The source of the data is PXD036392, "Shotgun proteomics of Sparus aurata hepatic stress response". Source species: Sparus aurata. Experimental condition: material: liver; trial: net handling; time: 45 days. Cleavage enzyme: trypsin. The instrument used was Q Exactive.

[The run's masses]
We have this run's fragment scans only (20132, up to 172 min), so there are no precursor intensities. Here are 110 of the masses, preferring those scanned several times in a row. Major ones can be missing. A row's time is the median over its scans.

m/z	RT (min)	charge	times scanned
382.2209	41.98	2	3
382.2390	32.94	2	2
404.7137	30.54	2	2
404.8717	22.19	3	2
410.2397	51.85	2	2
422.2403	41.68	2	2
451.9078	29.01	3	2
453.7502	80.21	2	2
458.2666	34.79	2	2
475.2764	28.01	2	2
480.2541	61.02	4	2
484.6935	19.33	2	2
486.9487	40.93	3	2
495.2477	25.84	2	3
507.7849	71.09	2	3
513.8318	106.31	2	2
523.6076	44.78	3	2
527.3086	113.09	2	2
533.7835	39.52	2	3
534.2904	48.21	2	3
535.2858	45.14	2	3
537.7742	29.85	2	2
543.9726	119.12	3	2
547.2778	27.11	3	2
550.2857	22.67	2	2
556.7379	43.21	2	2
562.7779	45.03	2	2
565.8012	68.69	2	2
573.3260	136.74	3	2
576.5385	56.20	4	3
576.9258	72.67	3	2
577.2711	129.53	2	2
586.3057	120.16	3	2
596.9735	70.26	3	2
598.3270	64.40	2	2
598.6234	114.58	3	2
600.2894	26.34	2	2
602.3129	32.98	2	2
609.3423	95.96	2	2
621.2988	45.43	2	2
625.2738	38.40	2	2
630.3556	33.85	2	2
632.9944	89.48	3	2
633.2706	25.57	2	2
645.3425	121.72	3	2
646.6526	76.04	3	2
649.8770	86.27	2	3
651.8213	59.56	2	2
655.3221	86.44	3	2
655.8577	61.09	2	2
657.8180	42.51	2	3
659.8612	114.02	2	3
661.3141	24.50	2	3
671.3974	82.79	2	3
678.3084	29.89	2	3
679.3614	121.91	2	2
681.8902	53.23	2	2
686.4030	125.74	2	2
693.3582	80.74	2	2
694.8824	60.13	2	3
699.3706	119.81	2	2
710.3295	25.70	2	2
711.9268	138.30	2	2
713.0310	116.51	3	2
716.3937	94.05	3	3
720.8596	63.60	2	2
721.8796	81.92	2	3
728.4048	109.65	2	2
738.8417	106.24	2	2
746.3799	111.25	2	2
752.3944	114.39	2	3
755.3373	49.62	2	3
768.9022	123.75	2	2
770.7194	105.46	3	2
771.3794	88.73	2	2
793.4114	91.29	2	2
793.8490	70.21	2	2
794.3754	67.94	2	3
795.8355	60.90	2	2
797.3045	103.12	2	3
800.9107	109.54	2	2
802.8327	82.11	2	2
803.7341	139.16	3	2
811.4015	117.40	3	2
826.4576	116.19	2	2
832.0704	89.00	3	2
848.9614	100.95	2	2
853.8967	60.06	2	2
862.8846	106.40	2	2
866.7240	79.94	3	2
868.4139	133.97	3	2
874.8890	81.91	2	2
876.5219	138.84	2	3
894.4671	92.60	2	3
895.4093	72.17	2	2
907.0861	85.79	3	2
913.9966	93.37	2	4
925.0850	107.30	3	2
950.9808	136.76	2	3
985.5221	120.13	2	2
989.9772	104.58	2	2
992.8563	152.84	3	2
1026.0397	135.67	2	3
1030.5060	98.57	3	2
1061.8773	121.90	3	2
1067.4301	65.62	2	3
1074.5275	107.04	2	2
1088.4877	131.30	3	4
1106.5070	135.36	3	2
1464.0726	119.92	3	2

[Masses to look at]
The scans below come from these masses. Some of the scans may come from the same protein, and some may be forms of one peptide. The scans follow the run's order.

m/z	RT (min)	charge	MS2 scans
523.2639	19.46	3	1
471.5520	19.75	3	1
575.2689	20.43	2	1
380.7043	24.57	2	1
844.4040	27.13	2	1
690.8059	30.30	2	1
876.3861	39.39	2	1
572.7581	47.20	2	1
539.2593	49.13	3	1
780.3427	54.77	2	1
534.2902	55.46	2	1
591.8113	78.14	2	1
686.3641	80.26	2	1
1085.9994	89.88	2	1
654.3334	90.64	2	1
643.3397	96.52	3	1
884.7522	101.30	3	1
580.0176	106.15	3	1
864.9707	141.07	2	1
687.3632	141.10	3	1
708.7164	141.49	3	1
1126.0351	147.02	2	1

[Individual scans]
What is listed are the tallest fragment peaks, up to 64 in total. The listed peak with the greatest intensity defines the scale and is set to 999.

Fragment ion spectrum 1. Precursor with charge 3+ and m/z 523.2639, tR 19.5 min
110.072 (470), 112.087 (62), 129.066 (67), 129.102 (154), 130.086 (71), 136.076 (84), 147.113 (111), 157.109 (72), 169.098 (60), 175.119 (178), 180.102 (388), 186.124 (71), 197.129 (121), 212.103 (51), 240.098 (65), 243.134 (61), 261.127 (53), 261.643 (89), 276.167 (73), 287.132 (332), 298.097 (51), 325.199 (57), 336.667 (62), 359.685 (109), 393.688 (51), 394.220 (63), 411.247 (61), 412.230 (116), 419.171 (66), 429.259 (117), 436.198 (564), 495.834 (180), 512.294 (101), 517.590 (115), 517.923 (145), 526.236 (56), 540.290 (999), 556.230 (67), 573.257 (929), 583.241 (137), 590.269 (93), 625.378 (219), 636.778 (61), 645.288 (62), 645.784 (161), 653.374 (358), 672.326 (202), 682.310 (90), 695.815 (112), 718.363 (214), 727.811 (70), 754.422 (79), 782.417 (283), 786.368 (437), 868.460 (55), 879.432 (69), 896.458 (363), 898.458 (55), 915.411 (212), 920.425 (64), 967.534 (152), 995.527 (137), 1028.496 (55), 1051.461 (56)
Candidate: RPASQIENVHC[Carbamidomethyl]TR [0.99]
Protein: SUEL-type lectin domain-containing protein (LOC115584335, A0A671TZP2)
Interpreted peaks:
y1: 175.119
y2: 276.167
y3: 436.198
y4: 573.257
y4 2+: 287.132
y5: 672.326
y5 2+: 336.667
y6: 786.368
y6 2+: 393.688
y7: 915.411
y8: 1028.496
b3: 325.199
b4: 412.230
b5: 540.290
b6: 653.374
b7: 782.417
b8: 896.458
b9: 995.527
y1-H2O: 157.109
y3-NH3: 419.171
y4-NH3: 556.230
b4-H2O: 394.220
b5-H2O 2+: 261.643
b8-NH3: 879.432
a5: 512.294
a6: 625.378
a7: 754.422
a8: 868.460
a9: 967.534
precursor-NH3 3+: 517.590
int(PA): 169.098
int(IE): 243.134
int(HC[Carbamidomethyl]): 298.097
immonium H: 110.072
immonium R-NH3: 112.087
precursor-NH3 3+ M+1: 517.923

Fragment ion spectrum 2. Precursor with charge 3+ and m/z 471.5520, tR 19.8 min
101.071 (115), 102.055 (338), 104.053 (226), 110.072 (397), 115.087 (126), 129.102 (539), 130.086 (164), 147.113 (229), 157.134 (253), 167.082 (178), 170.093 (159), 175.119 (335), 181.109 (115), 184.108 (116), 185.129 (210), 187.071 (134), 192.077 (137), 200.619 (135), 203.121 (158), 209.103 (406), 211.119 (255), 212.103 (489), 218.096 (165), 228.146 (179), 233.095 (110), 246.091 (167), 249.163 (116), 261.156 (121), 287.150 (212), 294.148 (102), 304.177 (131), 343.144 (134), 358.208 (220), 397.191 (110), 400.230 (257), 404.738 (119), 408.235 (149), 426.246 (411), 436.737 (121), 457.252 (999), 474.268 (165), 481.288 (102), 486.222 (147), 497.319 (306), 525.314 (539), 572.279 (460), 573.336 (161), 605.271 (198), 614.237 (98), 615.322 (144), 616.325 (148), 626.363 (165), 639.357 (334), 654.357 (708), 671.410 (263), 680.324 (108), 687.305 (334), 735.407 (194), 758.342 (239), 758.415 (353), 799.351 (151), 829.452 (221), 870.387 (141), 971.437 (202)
Candidate: PNMVTAGHSC[Carbamidomethyl]PNK [0.99]
Protein: Fructose-bisphosphate aldolase (ALDOC, A0A671WRF5)
Interpreted peaks:
y1: 147.113
y2: 261.156
y3: 358.208
y5: 605.271
y7: 799.351
y8: 870.387
y9: 971.437
y9 2+: 486.222
b2: 212.103
b3: 343.144
y1-H2O: 129.102
y1-NH3: 130.086
a2: 184.108
immonium M: 104.053
immonium H: 110.072

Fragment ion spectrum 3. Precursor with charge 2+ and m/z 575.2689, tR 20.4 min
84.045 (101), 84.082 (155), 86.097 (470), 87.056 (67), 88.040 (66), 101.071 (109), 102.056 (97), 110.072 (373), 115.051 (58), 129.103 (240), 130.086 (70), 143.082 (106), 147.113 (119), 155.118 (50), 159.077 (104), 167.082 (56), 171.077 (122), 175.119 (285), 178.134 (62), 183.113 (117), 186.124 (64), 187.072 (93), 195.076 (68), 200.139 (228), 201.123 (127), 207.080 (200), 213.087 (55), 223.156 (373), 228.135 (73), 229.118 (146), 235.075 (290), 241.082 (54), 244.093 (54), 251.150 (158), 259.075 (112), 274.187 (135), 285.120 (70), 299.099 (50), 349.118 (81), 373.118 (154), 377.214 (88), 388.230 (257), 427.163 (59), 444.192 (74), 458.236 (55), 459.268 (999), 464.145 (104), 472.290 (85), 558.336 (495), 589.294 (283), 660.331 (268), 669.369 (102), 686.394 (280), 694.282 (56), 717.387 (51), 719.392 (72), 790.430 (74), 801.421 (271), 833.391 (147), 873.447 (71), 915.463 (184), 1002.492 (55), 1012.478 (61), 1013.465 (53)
Candidate: M[Oxidation]SNDQVANVR [0.99]
Protein: Protein phosphatase 2, regulatory subunit A, beta b (PPP2R1B, A0A671WF64)
Interpreted peaks:
y1: 175.119
y2: 274.187
y3: 388.230
y4: 459.268
y5: 558.336
y6: 686.394
y7: 801.421
y8: 915.463
y8 2+: 458.236
y9: 1002.492
b2: 235.075
b3: 349.118
b4: 464.145
y6-NH3: 669.369
b2-CH4SO: 171.077
b3-CH4SO: 285.120
a2: 207.080
immonium Q-NH3: 84.045
immonium N: 87.056
immonium D: 88.040
immonium Q: 101.071

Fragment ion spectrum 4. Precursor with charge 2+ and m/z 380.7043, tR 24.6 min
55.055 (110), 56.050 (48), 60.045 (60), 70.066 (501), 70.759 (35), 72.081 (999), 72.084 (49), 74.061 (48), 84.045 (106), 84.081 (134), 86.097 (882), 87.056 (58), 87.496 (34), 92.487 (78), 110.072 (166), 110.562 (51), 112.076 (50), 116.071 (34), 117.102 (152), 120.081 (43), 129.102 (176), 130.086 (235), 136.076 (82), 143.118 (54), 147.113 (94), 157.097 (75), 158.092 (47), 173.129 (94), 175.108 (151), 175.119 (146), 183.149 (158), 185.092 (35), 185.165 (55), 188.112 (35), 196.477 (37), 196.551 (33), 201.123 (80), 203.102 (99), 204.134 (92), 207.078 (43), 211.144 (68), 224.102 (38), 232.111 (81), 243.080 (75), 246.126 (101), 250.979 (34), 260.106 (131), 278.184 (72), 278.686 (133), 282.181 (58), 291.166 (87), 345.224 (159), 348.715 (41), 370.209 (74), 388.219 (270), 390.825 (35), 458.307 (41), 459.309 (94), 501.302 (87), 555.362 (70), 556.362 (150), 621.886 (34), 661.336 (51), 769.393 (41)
Candidate: VC[Carbamidomethyl]LPSGK [0.99]
Protein: C3/C5 convertase (LOC115594248, A0A671VIF6)
Interpreted peaks:
y1: 147.113
y2: 204.134
y3: 291.166
y4: 388.219
y5: 501.302
y6: 661.336
b2: 260.106
y1-H2O: 129.102
y1-NH3: 130.086
y4-H2O: 370.209
a2: 232.111
int(PS-CO): 157.097
int(LP-CO): 183.149
int(PS): 185.092
int(LP): 211.144
immonium S: 60.045
immonium P: 70.066
immonium V: 72.081
immonium K-NH3: 84.081
immonium L/I: 86.097

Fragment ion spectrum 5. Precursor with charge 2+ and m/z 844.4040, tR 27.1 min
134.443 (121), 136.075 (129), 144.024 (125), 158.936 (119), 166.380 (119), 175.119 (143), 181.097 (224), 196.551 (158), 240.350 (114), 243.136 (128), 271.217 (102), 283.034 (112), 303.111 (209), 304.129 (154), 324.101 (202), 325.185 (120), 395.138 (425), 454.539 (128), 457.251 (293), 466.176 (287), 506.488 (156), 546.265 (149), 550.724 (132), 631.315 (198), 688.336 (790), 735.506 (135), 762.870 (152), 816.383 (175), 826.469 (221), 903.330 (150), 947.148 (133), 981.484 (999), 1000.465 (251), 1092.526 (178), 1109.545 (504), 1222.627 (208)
Candidate: YC[Carbamidomethyl]AALQHGVGSSPGQR [0.99]
Protein: Prolyl endopeptidase (LOC115579481, A0A671VTG7)
Interpreted peaks:
y1: 175.119
y4: 457.251
y6: 631.315
y7: 688.336
y10: 981.484
y11: 1109.545
y12: 1222.627
y15 2+: 762.870
b2: 324.101
b3: 395.138
b4: 466.176
b9: 1000.465
y11-NH3: 1092.526
y11-H2O 2+: 546.265
int(C[Carbamidomethyl]AA): 303.111
immonium Y: 136.075

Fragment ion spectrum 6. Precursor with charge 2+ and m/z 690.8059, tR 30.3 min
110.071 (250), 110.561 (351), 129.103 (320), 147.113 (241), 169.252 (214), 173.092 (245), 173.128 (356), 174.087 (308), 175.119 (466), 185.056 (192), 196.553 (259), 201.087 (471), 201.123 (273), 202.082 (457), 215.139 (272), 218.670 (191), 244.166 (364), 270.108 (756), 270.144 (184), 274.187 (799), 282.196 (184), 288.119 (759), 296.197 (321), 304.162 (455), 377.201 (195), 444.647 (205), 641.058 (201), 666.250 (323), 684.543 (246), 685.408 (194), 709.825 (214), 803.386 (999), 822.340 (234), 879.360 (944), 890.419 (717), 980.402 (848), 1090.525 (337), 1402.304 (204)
Candidate: AESITGGVSC[Carbamidomethyl]DER [0.99]
Protein: Si:ch211-11k18.4 (si:ch211-11k18.4, A0A671U4A0)
Interpreted peaks:
y1: 175.119
y2: 304.162
y5: 666.250
y7: 822.340
y8: 879.360
y9: 980.402
b2: 201.087
b3: 288.119
b3-H2O: 270.108
a2: 173.092

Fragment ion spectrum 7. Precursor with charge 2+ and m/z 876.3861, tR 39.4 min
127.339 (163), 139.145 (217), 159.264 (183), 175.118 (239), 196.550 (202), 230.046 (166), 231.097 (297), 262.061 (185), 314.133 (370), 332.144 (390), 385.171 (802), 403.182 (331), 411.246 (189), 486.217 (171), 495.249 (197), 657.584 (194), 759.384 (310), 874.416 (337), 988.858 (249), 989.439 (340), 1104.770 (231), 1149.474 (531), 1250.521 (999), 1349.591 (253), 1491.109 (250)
Candidate: TETAVTC[Carbamidomethyl]DDSFNVHR [0.99]
Protein: SUEL-type lectin domain-containing protein (LOC115584335, A0A671TZP2)
Interpreted peaks:
y1: 175.118
y3: 411.246
y6: 759.384
y7: 874.416
y8: 989.439
y9: 1149.474
y10: 1250.521
y11: 1349.591
b2: 231.097
b3: 332.144
b4: 403.182
y8-H2O 2+: 486.217
b3-H2O: 314.133
b4-H2O: 385.171

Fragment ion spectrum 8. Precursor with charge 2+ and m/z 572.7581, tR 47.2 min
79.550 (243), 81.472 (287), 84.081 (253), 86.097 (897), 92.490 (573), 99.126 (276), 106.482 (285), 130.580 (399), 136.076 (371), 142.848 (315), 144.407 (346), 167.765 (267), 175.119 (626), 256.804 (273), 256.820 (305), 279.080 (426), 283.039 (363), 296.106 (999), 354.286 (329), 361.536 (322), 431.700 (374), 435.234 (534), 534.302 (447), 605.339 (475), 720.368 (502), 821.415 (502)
Candidate: C[Carbamidomethyl]YTDAVPYR [0.99]
Protein: 7-dehydrocholesterol reductase (DHCR7, A0A671TZ88)
Interpreted peaks:
y1: 175.119
y3: 435.234
y4: 534.302
y5: 605.339
y6: 720.368
y7: 821.415
a2: 296.106
immonium Y: 136.076

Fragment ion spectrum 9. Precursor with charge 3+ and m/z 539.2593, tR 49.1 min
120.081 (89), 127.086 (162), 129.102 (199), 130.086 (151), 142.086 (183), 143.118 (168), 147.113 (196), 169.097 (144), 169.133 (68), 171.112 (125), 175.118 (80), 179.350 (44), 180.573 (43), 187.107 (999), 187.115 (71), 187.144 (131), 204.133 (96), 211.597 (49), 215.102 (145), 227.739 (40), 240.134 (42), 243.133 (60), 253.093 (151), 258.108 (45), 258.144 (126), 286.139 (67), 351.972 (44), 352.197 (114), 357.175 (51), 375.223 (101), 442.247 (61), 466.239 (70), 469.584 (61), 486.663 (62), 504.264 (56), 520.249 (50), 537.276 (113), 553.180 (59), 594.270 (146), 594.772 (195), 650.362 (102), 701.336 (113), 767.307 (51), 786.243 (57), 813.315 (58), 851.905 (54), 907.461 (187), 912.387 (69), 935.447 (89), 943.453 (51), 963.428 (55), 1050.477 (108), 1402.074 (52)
Candidate: DVTIHDC[Carbamidomethyl]GTIEVEK [0.99]
Protein: Peptidyl-prolyl cis-trans isomerase (PPIB, A0A671WUB1)
Interpreted peaks:
y1: 147.113
y3: 375.223
y4: 504.264
y8: 935.447
y9: 1050.477
y10 2+: 594.270
y12 2+: 701.336
b2: 215.102
y1-H2O: 129.102
y1-NH3: 130.086
y2-H2O: 258.144
a2: 187.107
int(TIH): 352.197
y10 2+ M+1: 594.772

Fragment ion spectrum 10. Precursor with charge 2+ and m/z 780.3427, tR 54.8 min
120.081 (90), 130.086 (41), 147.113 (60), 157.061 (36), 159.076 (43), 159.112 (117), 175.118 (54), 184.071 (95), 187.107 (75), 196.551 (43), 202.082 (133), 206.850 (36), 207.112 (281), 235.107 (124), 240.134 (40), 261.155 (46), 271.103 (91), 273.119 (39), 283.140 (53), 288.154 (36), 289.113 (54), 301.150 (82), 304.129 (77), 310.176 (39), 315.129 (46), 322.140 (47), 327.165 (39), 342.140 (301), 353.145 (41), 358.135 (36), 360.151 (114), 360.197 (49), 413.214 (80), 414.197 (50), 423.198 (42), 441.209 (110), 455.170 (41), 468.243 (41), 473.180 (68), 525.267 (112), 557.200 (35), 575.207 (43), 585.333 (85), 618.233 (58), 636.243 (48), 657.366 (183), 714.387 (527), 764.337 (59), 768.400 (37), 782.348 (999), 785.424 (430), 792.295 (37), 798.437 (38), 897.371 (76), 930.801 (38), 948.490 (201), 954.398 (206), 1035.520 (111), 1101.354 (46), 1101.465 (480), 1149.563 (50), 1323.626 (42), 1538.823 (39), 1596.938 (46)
Candidate: ASNSVFGDPC[Carbamidomethyl]GGTYK [0.99]
Protein: SUEL-type lectin domain-containing protein (LOC115584335, A0A671TZP2)
Interpreted peaks:
y1: 147.113
y2: 310.176
y4: 468.243
y5: 525.267
y7: 782.348
y8: 897.371
y9: 954.398
y10: 1101.465
b2: 159.076
b3: 273.119
b4: 360.151
y1-NH3: 130.086
y7-H2O: 764.337
b4-H2O: 342.140
b5-H2O: 441.209
int(SV-CO): 159.112
int(SN-H2O): 184.071
int(SV): 187.107
int(SN): 202.082
int(SNS-H2O): 271.103
int(NSV-H2O): 283.140
int(SNS): 289.113
int(NSV): 301.150
int(PC[Carbamidomethyl]GGT): 473.180
int(PC[Carbamidomethyl]GGTY): 636.243
immonium F: 120.081
Probably mixed in: SFSSNSYAGPSINAR (2+), giving y1 175.118, b2 235.107, b3 322.140, y3 360.197, y6 657.366, y7 714.387, y8 785.424, y9 948.490, y10 1035.520, y11 1149.563, y13 1323.626

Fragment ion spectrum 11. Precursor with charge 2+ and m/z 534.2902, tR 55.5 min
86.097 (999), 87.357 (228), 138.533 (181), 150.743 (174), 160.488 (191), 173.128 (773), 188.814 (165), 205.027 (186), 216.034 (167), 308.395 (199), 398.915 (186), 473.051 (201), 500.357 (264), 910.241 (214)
Candidate: DPEPELLVR [0.60]
Protein: Glucosidase alpha, neutral C (GANC, A0A671XBX8), if the peptide is right
Interpreted peaks:
y4: 500.357
immonium L/I: 86.097

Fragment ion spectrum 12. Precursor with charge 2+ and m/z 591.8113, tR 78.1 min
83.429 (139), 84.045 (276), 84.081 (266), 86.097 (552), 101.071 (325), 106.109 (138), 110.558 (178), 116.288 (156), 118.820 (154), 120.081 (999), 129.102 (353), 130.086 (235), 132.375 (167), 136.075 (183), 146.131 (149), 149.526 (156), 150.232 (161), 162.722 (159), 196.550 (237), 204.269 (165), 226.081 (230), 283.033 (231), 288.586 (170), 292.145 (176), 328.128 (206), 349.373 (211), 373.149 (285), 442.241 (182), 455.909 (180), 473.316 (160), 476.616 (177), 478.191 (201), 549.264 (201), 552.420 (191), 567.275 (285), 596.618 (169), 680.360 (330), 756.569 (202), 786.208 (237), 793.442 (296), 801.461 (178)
Candidate: QNFLLEQYK [0.90]
Protein: Cysteine--tRNA ligase, cytoplasmic (CARS1, A0A671X7Q2)
Interpreted peaks:
y4: 567.275
y5: 680.360
y6: 793.442
y1-H2O: 129.102
y1-NH3: 130.086
y4-H2O: 549.264
b2-NH3: 226.081
b3-NH3: 373.149
a1: 101.071
immonium E-H2O: 84.045
immonium K-NH3: 84.081
immonium L/I: 86.097
immonium F: 120.081
immonium Y: 136.075

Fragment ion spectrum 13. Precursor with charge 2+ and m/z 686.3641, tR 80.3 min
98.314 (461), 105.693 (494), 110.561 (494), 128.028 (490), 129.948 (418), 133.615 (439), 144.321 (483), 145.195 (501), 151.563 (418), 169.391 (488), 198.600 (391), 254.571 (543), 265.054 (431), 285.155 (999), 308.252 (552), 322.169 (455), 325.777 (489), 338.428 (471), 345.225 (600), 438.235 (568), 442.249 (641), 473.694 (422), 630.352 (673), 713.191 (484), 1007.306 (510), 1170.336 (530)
Candidate: IGNLQTDLGDGLR [0.90]
Protein: Filamin A (flna, A0A671TL89)
Interpreted peaks:
y3: 345.225
y6: 630.352
b3: 285.155
y4-H2O: 442.249

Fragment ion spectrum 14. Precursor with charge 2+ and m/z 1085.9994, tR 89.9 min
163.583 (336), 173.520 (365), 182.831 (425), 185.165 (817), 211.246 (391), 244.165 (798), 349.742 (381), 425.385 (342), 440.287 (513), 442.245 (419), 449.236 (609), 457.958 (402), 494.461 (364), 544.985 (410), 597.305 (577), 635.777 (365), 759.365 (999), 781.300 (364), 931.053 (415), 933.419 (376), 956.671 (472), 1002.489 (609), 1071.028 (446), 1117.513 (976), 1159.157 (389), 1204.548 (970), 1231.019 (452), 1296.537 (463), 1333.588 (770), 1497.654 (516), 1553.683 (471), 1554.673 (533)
Candidate: IVANGYGYESN[Deamidated]GSVYFNTSK [0.90]
Protein: Cysteine--tRNA ligase, cytoplasmic (CARS1, A0A671X7Q2)
Interpreted peaks:
y4: 449.236
y6: 759.365
y9: 1002.489
y10: 1117.513
y11: 1204.548
y12: 1333.588
y14: 1553.683
b13-NH3: 1296.537
a2: 185.165

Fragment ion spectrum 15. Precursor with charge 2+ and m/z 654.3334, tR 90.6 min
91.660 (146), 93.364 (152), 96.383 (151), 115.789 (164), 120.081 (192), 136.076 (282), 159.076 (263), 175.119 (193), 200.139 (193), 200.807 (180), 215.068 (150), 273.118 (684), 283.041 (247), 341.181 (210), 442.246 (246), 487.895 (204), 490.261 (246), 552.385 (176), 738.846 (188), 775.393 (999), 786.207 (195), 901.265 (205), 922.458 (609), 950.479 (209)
Candidate: TGNIFGIDDTVR [0.99]
Protein: C3/C5 convertase (LOC115594248, A0A671VIF6)
Interpreted peaks:
y1: 175.119
y4: 490.261
y7: 775.393
y8: 922.458
b2: 159.076
b3: 273.118
immonium F: 120.081

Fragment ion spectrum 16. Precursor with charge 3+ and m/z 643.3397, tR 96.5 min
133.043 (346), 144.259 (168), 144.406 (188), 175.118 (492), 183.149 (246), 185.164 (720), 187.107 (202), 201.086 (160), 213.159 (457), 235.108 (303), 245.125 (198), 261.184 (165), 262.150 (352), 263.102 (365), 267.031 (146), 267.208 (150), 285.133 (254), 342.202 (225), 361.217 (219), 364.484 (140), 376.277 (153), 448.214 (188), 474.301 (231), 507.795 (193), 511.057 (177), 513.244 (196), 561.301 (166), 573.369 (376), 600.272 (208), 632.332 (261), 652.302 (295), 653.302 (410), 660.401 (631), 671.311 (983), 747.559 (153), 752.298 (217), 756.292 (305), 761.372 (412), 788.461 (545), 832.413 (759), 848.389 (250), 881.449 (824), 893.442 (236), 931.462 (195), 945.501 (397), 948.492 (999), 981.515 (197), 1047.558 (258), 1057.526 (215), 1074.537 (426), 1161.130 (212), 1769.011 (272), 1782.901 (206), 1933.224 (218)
Candidate: HFEVSAPLVC[Carbamidomethyl]QSVLVSR [0.99]
Protein: Chromosome 11 open reading frame 54 (C11orf54, A0A671U1P1)
Interpreted peaks:
y1: 175.118
y2: 262.150
y3: 361.217
y4: 474.301
y5: 573.369
y6: 660.401
y7: 788.461
y8: 948.492
y9: 1047.558
b2: 285.133
b4: 513.244
b5: 600.272
b6: 671.311
b8: 881.449
y2-NH3: 245.125
y8-NH3: 931.462
b6-H2O: 653.302
int(VS): 187.107
immonium C(cam): 133.043
Probably mixed in: LVELAEALESGR (2+), giving b2 213.159, b3 342.202, y4 448.214, y5 561.301, y6 632.332, y7 761.372, y8 832.413, y9 945.501, y10 1074.537

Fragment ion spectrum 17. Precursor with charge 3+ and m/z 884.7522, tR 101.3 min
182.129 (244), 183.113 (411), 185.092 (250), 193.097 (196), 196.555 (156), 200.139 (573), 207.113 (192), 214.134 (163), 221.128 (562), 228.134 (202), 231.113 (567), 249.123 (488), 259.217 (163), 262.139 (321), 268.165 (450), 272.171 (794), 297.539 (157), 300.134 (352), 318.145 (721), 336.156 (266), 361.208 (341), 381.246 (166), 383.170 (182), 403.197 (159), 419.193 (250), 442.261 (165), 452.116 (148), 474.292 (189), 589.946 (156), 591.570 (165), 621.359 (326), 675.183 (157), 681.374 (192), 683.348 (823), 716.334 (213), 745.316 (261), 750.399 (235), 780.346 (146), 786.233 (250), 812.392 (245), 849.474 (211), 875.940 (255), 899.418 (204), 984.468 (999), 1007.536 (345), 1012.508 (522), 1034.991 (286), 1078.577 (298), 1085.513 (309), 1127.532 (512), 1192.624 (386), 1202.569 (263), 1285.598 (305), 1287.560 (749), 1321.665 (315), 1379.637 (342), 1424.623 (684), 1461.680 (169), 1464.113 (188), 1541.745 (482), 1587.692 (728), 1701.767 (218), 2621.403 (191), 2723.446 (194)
Candidate: FTSFTTPGIIYHC[Carbamidomethyl]DLSEPNAEPR [0.99]
Protein: Prolyl endopeptidase (LOC115579481, A0A671VTG7)
Interpreted peaks:
y2: 272.171
y6: 683.348
y7: 812.392
y8: 899.418
y9: 1012.508
y10: 1127.532
y11: 1287.560
y12: 1424.623
y13: 1587.692
y17 2+: 984.468
y18 2+: 1034.991
y19 2+: 1085.513
y21 2+: 1202.569
b2: 249.123
b3: 336.156
b2-H2O: 231.113
b3-H2O: 318.145
a2: 221.128
int(PGI): 268.165
int(PGIIYH): 681.374

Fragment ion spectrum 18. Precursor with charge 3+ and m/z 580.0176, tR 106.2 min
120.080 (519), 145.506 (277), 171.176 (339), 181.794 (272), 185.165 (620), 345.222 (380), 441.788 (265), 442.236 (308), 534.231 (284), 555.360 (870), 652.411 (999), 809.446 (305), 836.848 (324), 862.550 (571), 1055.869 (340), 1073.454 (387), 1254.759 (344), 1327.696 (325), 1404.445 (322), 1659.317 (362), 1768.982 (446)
Candidate: VLIQVGHEPLPPILGR [0.90]
Protein: Mitochondrial carrier homolog 2 (MTCH2, A0A671U9K9)
Interpreted peaks:
y3: 345.222
y5: 555.360
y6: 652.411
y8: 862.550
a2: 185.165

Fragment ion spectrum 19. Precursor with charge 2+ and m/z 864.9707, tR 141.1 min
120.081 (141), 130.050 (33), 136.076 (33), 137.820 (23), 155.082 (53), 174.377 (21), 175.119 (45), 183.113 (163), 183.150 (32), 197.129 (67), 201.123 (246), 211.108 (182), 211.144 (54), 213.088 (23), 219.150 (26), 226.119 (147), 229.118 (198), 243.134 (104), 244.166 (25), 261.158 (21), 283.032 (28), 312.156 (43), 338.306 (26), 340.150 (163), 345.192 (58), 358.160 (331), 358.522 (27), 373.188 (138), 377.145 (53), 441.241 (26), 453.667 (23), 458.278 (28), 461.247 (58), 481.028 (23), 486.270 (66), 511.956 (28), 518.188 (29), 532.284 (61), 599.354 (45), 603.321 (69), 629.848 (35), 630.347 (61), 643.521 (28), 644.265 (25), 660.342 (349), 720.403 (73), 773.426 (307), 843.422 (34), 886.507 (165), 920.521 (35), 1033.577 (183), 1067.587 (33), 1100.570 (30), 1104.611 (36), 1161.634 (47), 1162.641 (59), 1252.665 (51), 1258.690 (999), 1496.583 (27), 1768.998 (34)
Candidate: EVELPGAFILGAAGAASR [0.99]
Protein: Chromosome 11 open reading frame 54 (C11orf54, A0A671U1P1)
Interpreted peaks:
y1: 175.119
y5: 461.247
y6: 532.284
y7: 603.321
y8: 660.342
y9: 773.426
y10: 886.507
y11: 1033.577
y12: 1104.611
y13: 1161.634
y14: 1258.690
y14 2+: 629.848
b2: 229.118
b3: 358.160
b8: 843.422
b2-H2O: 211.108
b3-H2O: 340.150
a2: 201.123
int(PG): 155.082
int(LP-CO): 183.150
int(LP): 211.144
int(PGA): 226.119
int(EL): 243.134
int(FI): 261.158
int(PGAF): 373.188
int(PGAFI): 486.270
int(PGAFIL): 599.354
immonium F: 120.081
y13 M+1: 1162.641

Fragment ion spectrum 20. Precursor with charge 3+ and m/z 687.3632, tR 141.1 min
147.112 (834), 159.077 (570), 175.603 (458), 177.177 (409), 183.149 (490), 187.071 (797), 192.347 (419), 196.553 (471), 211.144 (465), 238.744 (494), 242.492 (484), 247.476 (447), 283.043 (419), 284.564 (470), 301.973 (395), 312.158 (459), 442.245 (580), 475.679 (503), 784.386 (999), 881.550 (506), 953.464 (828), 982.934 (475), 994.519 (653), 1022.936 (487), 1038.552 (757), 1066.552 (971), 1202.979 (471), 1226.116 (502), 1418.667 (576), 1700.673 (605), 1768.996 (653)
Candidate: GEDLADRPVIPLFDEFVK [0.90]
Protein: Cytochrome P450 2J6-like (LOC115591998, A0A671VYG3)
Interpreted peaks:
y1: 147.112
y6: 784.386
y8: 994.519
b2: 187.071
b9: 953.464
b10: 1066.552
a2: 159.077
a10: 1038.552

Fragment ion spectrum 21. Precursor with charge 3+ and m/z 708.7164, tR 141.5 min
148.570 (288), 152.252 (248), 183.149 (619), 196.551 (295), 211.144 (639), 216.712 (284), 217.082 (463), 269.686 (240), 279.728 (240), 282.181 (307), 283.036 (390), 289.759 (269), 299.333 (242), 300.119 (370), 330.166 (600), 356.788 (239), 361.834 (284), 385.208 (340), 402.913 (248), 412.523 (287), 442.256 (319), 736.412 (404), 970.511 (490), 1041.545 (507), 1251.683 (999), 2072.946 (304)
Candidate: ETSLSELLPLAFSPAHLGKN [0.60]
Protein: Cytidine deaminase (zgc:103586, A0A671UIU3), if the peptide is right
Interpreted peaks:
y7: 736.412
y10: 1041.545
y12: 1251.683
b9: 970.511
b3-H2O: 300.119
int(PLA): 282.181
int(LSE): 330.166

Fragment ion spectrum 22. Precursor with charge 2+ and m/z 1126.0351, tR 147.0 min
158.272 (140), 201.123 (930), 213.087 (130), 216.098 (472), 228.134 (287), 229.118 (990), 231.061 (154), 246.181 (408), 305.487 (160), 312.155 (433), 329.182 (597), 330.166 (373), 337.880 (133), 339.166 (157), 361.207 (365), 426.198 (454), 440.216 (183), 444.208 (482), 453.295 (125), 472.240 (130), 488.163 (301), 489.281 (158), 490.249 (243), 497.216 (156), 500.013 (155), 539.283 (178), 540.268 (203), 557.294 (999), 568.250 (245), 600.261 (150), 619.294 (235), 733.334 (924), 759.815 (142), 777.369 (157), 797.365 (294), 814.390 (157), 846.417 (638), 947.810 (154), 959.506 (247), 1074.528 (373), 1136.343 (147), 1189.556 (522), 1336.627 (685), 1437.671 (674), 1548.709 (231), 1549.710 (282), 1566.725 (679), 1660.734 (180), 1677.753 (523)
Candidate: DITNLQETFDDIINEEDVK [0.99]
Protein: C3/C5 convertase (LOC115594248, A0A671VIF6)
Interpreted peaks:
y2: 246.181
y3: 361.207
y4: 490.249
y5: 619.294
y6: 733.334
y7: 846.417
y8: 959.506
y9: 1074.528
y10: 1189.556
y11: 1336.627
y12: 1437.671
y13: 1566.725
b2: 229.118
b3: 330.166
b4: 444.208
b5: 557.294
b7: 814.390
y4-H2O: 472.240
y13-H2O: 1548.709
y14-NH3: 1677.753
b3-H2O: 312.155
b4-H2O: 426.198
b5-H2O: 539.283
b5-NH3: 540.268
b7-NH3: 797.365
a2: 201.123
int(TN): 216.098
int(NL): 228.134
int(DD): 231.061
int(ITN): 329.182
int(NEED): 488.163
y13-H2O M+1: 1549.710

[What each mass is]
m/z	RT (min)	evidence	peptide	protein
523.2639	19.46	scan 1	RPASQIENVHC[Carbamidomethyl]TR	SUEL-type lectin domain-containing protein (A0A671TZP2)
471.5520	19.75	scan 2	PNMVTAGHSC[Carbamidomethyl]PNK	ALDOC
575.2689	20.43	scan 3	M[Oxidation]SNDQVANVR	PPP2R1B
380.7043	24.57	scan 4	VC[Carbamidomethyl]LPSGK	C3/C5 convertase (A0A671VIF6)
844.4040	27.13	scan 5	YC[Carbamidomethyl]AALQHGVGSSPGQR	Prolyl endopeptidase (A0A671VTG7)
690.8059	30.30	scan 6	AESITGGVSC[Carbamidomethyl]DER	si:ch211-11k18.4
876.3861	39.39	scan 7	TETAVTC[Carbamidomethyl]DDSFNVHR	SUEL-type lectin domain-containing protein (A0A671TZP2)
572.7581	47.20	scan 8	C[Carbamidomethyl]YTDAVPYR	DHCR7
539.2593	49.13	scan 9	DVTIHDC[Carbamidomethyl]GTIEVEK	PPIB
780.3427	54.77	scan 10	ASNSVFGDPC[Carbamidomethyl]GGTYK	SUEL-type lectin domain-containing protein (A0A671TZP2)
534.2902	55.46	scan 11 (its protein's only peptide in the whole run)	DPEPELLVR (uncertain)	GANC, if the peptide is right (rests on one peptide)
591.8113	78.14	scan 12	QNFLLEQYK	CARS1
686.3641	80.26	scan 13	IGNLQTDLGDGLR	flna
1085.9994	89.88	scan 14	IVANGYGYESN[Deamidated]GSVYFNTSK	CARS1
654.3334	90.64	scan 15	TGNIFGIDDTVR	C3/C5 convertase (A0A671VIF6)
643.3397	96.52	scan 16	HFEVSAPLVC[Carbamidomethyl]QSVLVSR	C11orf54
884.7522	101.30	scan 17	FTSFTTPGIIYHC[Carbamidomethyl]DLSEPNAEPR	Prolyl endopeptidase (A0A671VTG7)
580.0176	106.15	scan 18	VLIQVGHEPLPPILGR	MTCH2
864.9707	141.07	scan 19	EVELPGAFILGAAGAASR	C11orf54
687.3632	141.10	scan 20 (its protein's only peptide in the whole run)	GEDLADRPVIPLFDEFVK	Cytochrome P450 2J6-like (A0A671VYG3) (rests on one peptide)
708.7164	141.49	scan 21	ETSLSELLPLAFSPAHLGKN (uncertain)	Cytidine deaminase (A0A671UIU3), if the peptide is right
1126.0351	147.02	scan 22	DITNLQETFDDIINEEDVK	C3/C5 convertase (A0A671VIF6)

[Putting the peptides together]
- Scans 1, 7 and 10: 3 peptides of SUEL-type lectin domain-containing protein (LOC115584335, A0A671TZP2). These scans cover residues 26-40, 165-177 and 196-210 of its 232 residues.
- Scans 4, 15 and 22: 3 peptides of C3/C5 convertase (LOC115594248, A0A671VIF6). These scans cover residues 142-148, 176-187 and 449-467 of its 765 residues.
- Scans 5 and 17: 2 peptides of Prolyl endopeptidase (LOC115579481, A0A671VTG7). These scans cover residues 448-470 and 684-699 of its 742 residues.
- Scans 12 and 14: 2 peptides of Cysteine--tRNA ligase, cytoplasmic (CARS1, A0A671X7Q2). These scans cover residues 195-203 and 342-361 of its 832 residues.
- Scans 16 and 19: 2 peptides of Chromosome 11 open reading frame 54 (C11orf54, A0A671U1P1). These scans cover residues 90-107 and 244-260 of its 319 residues.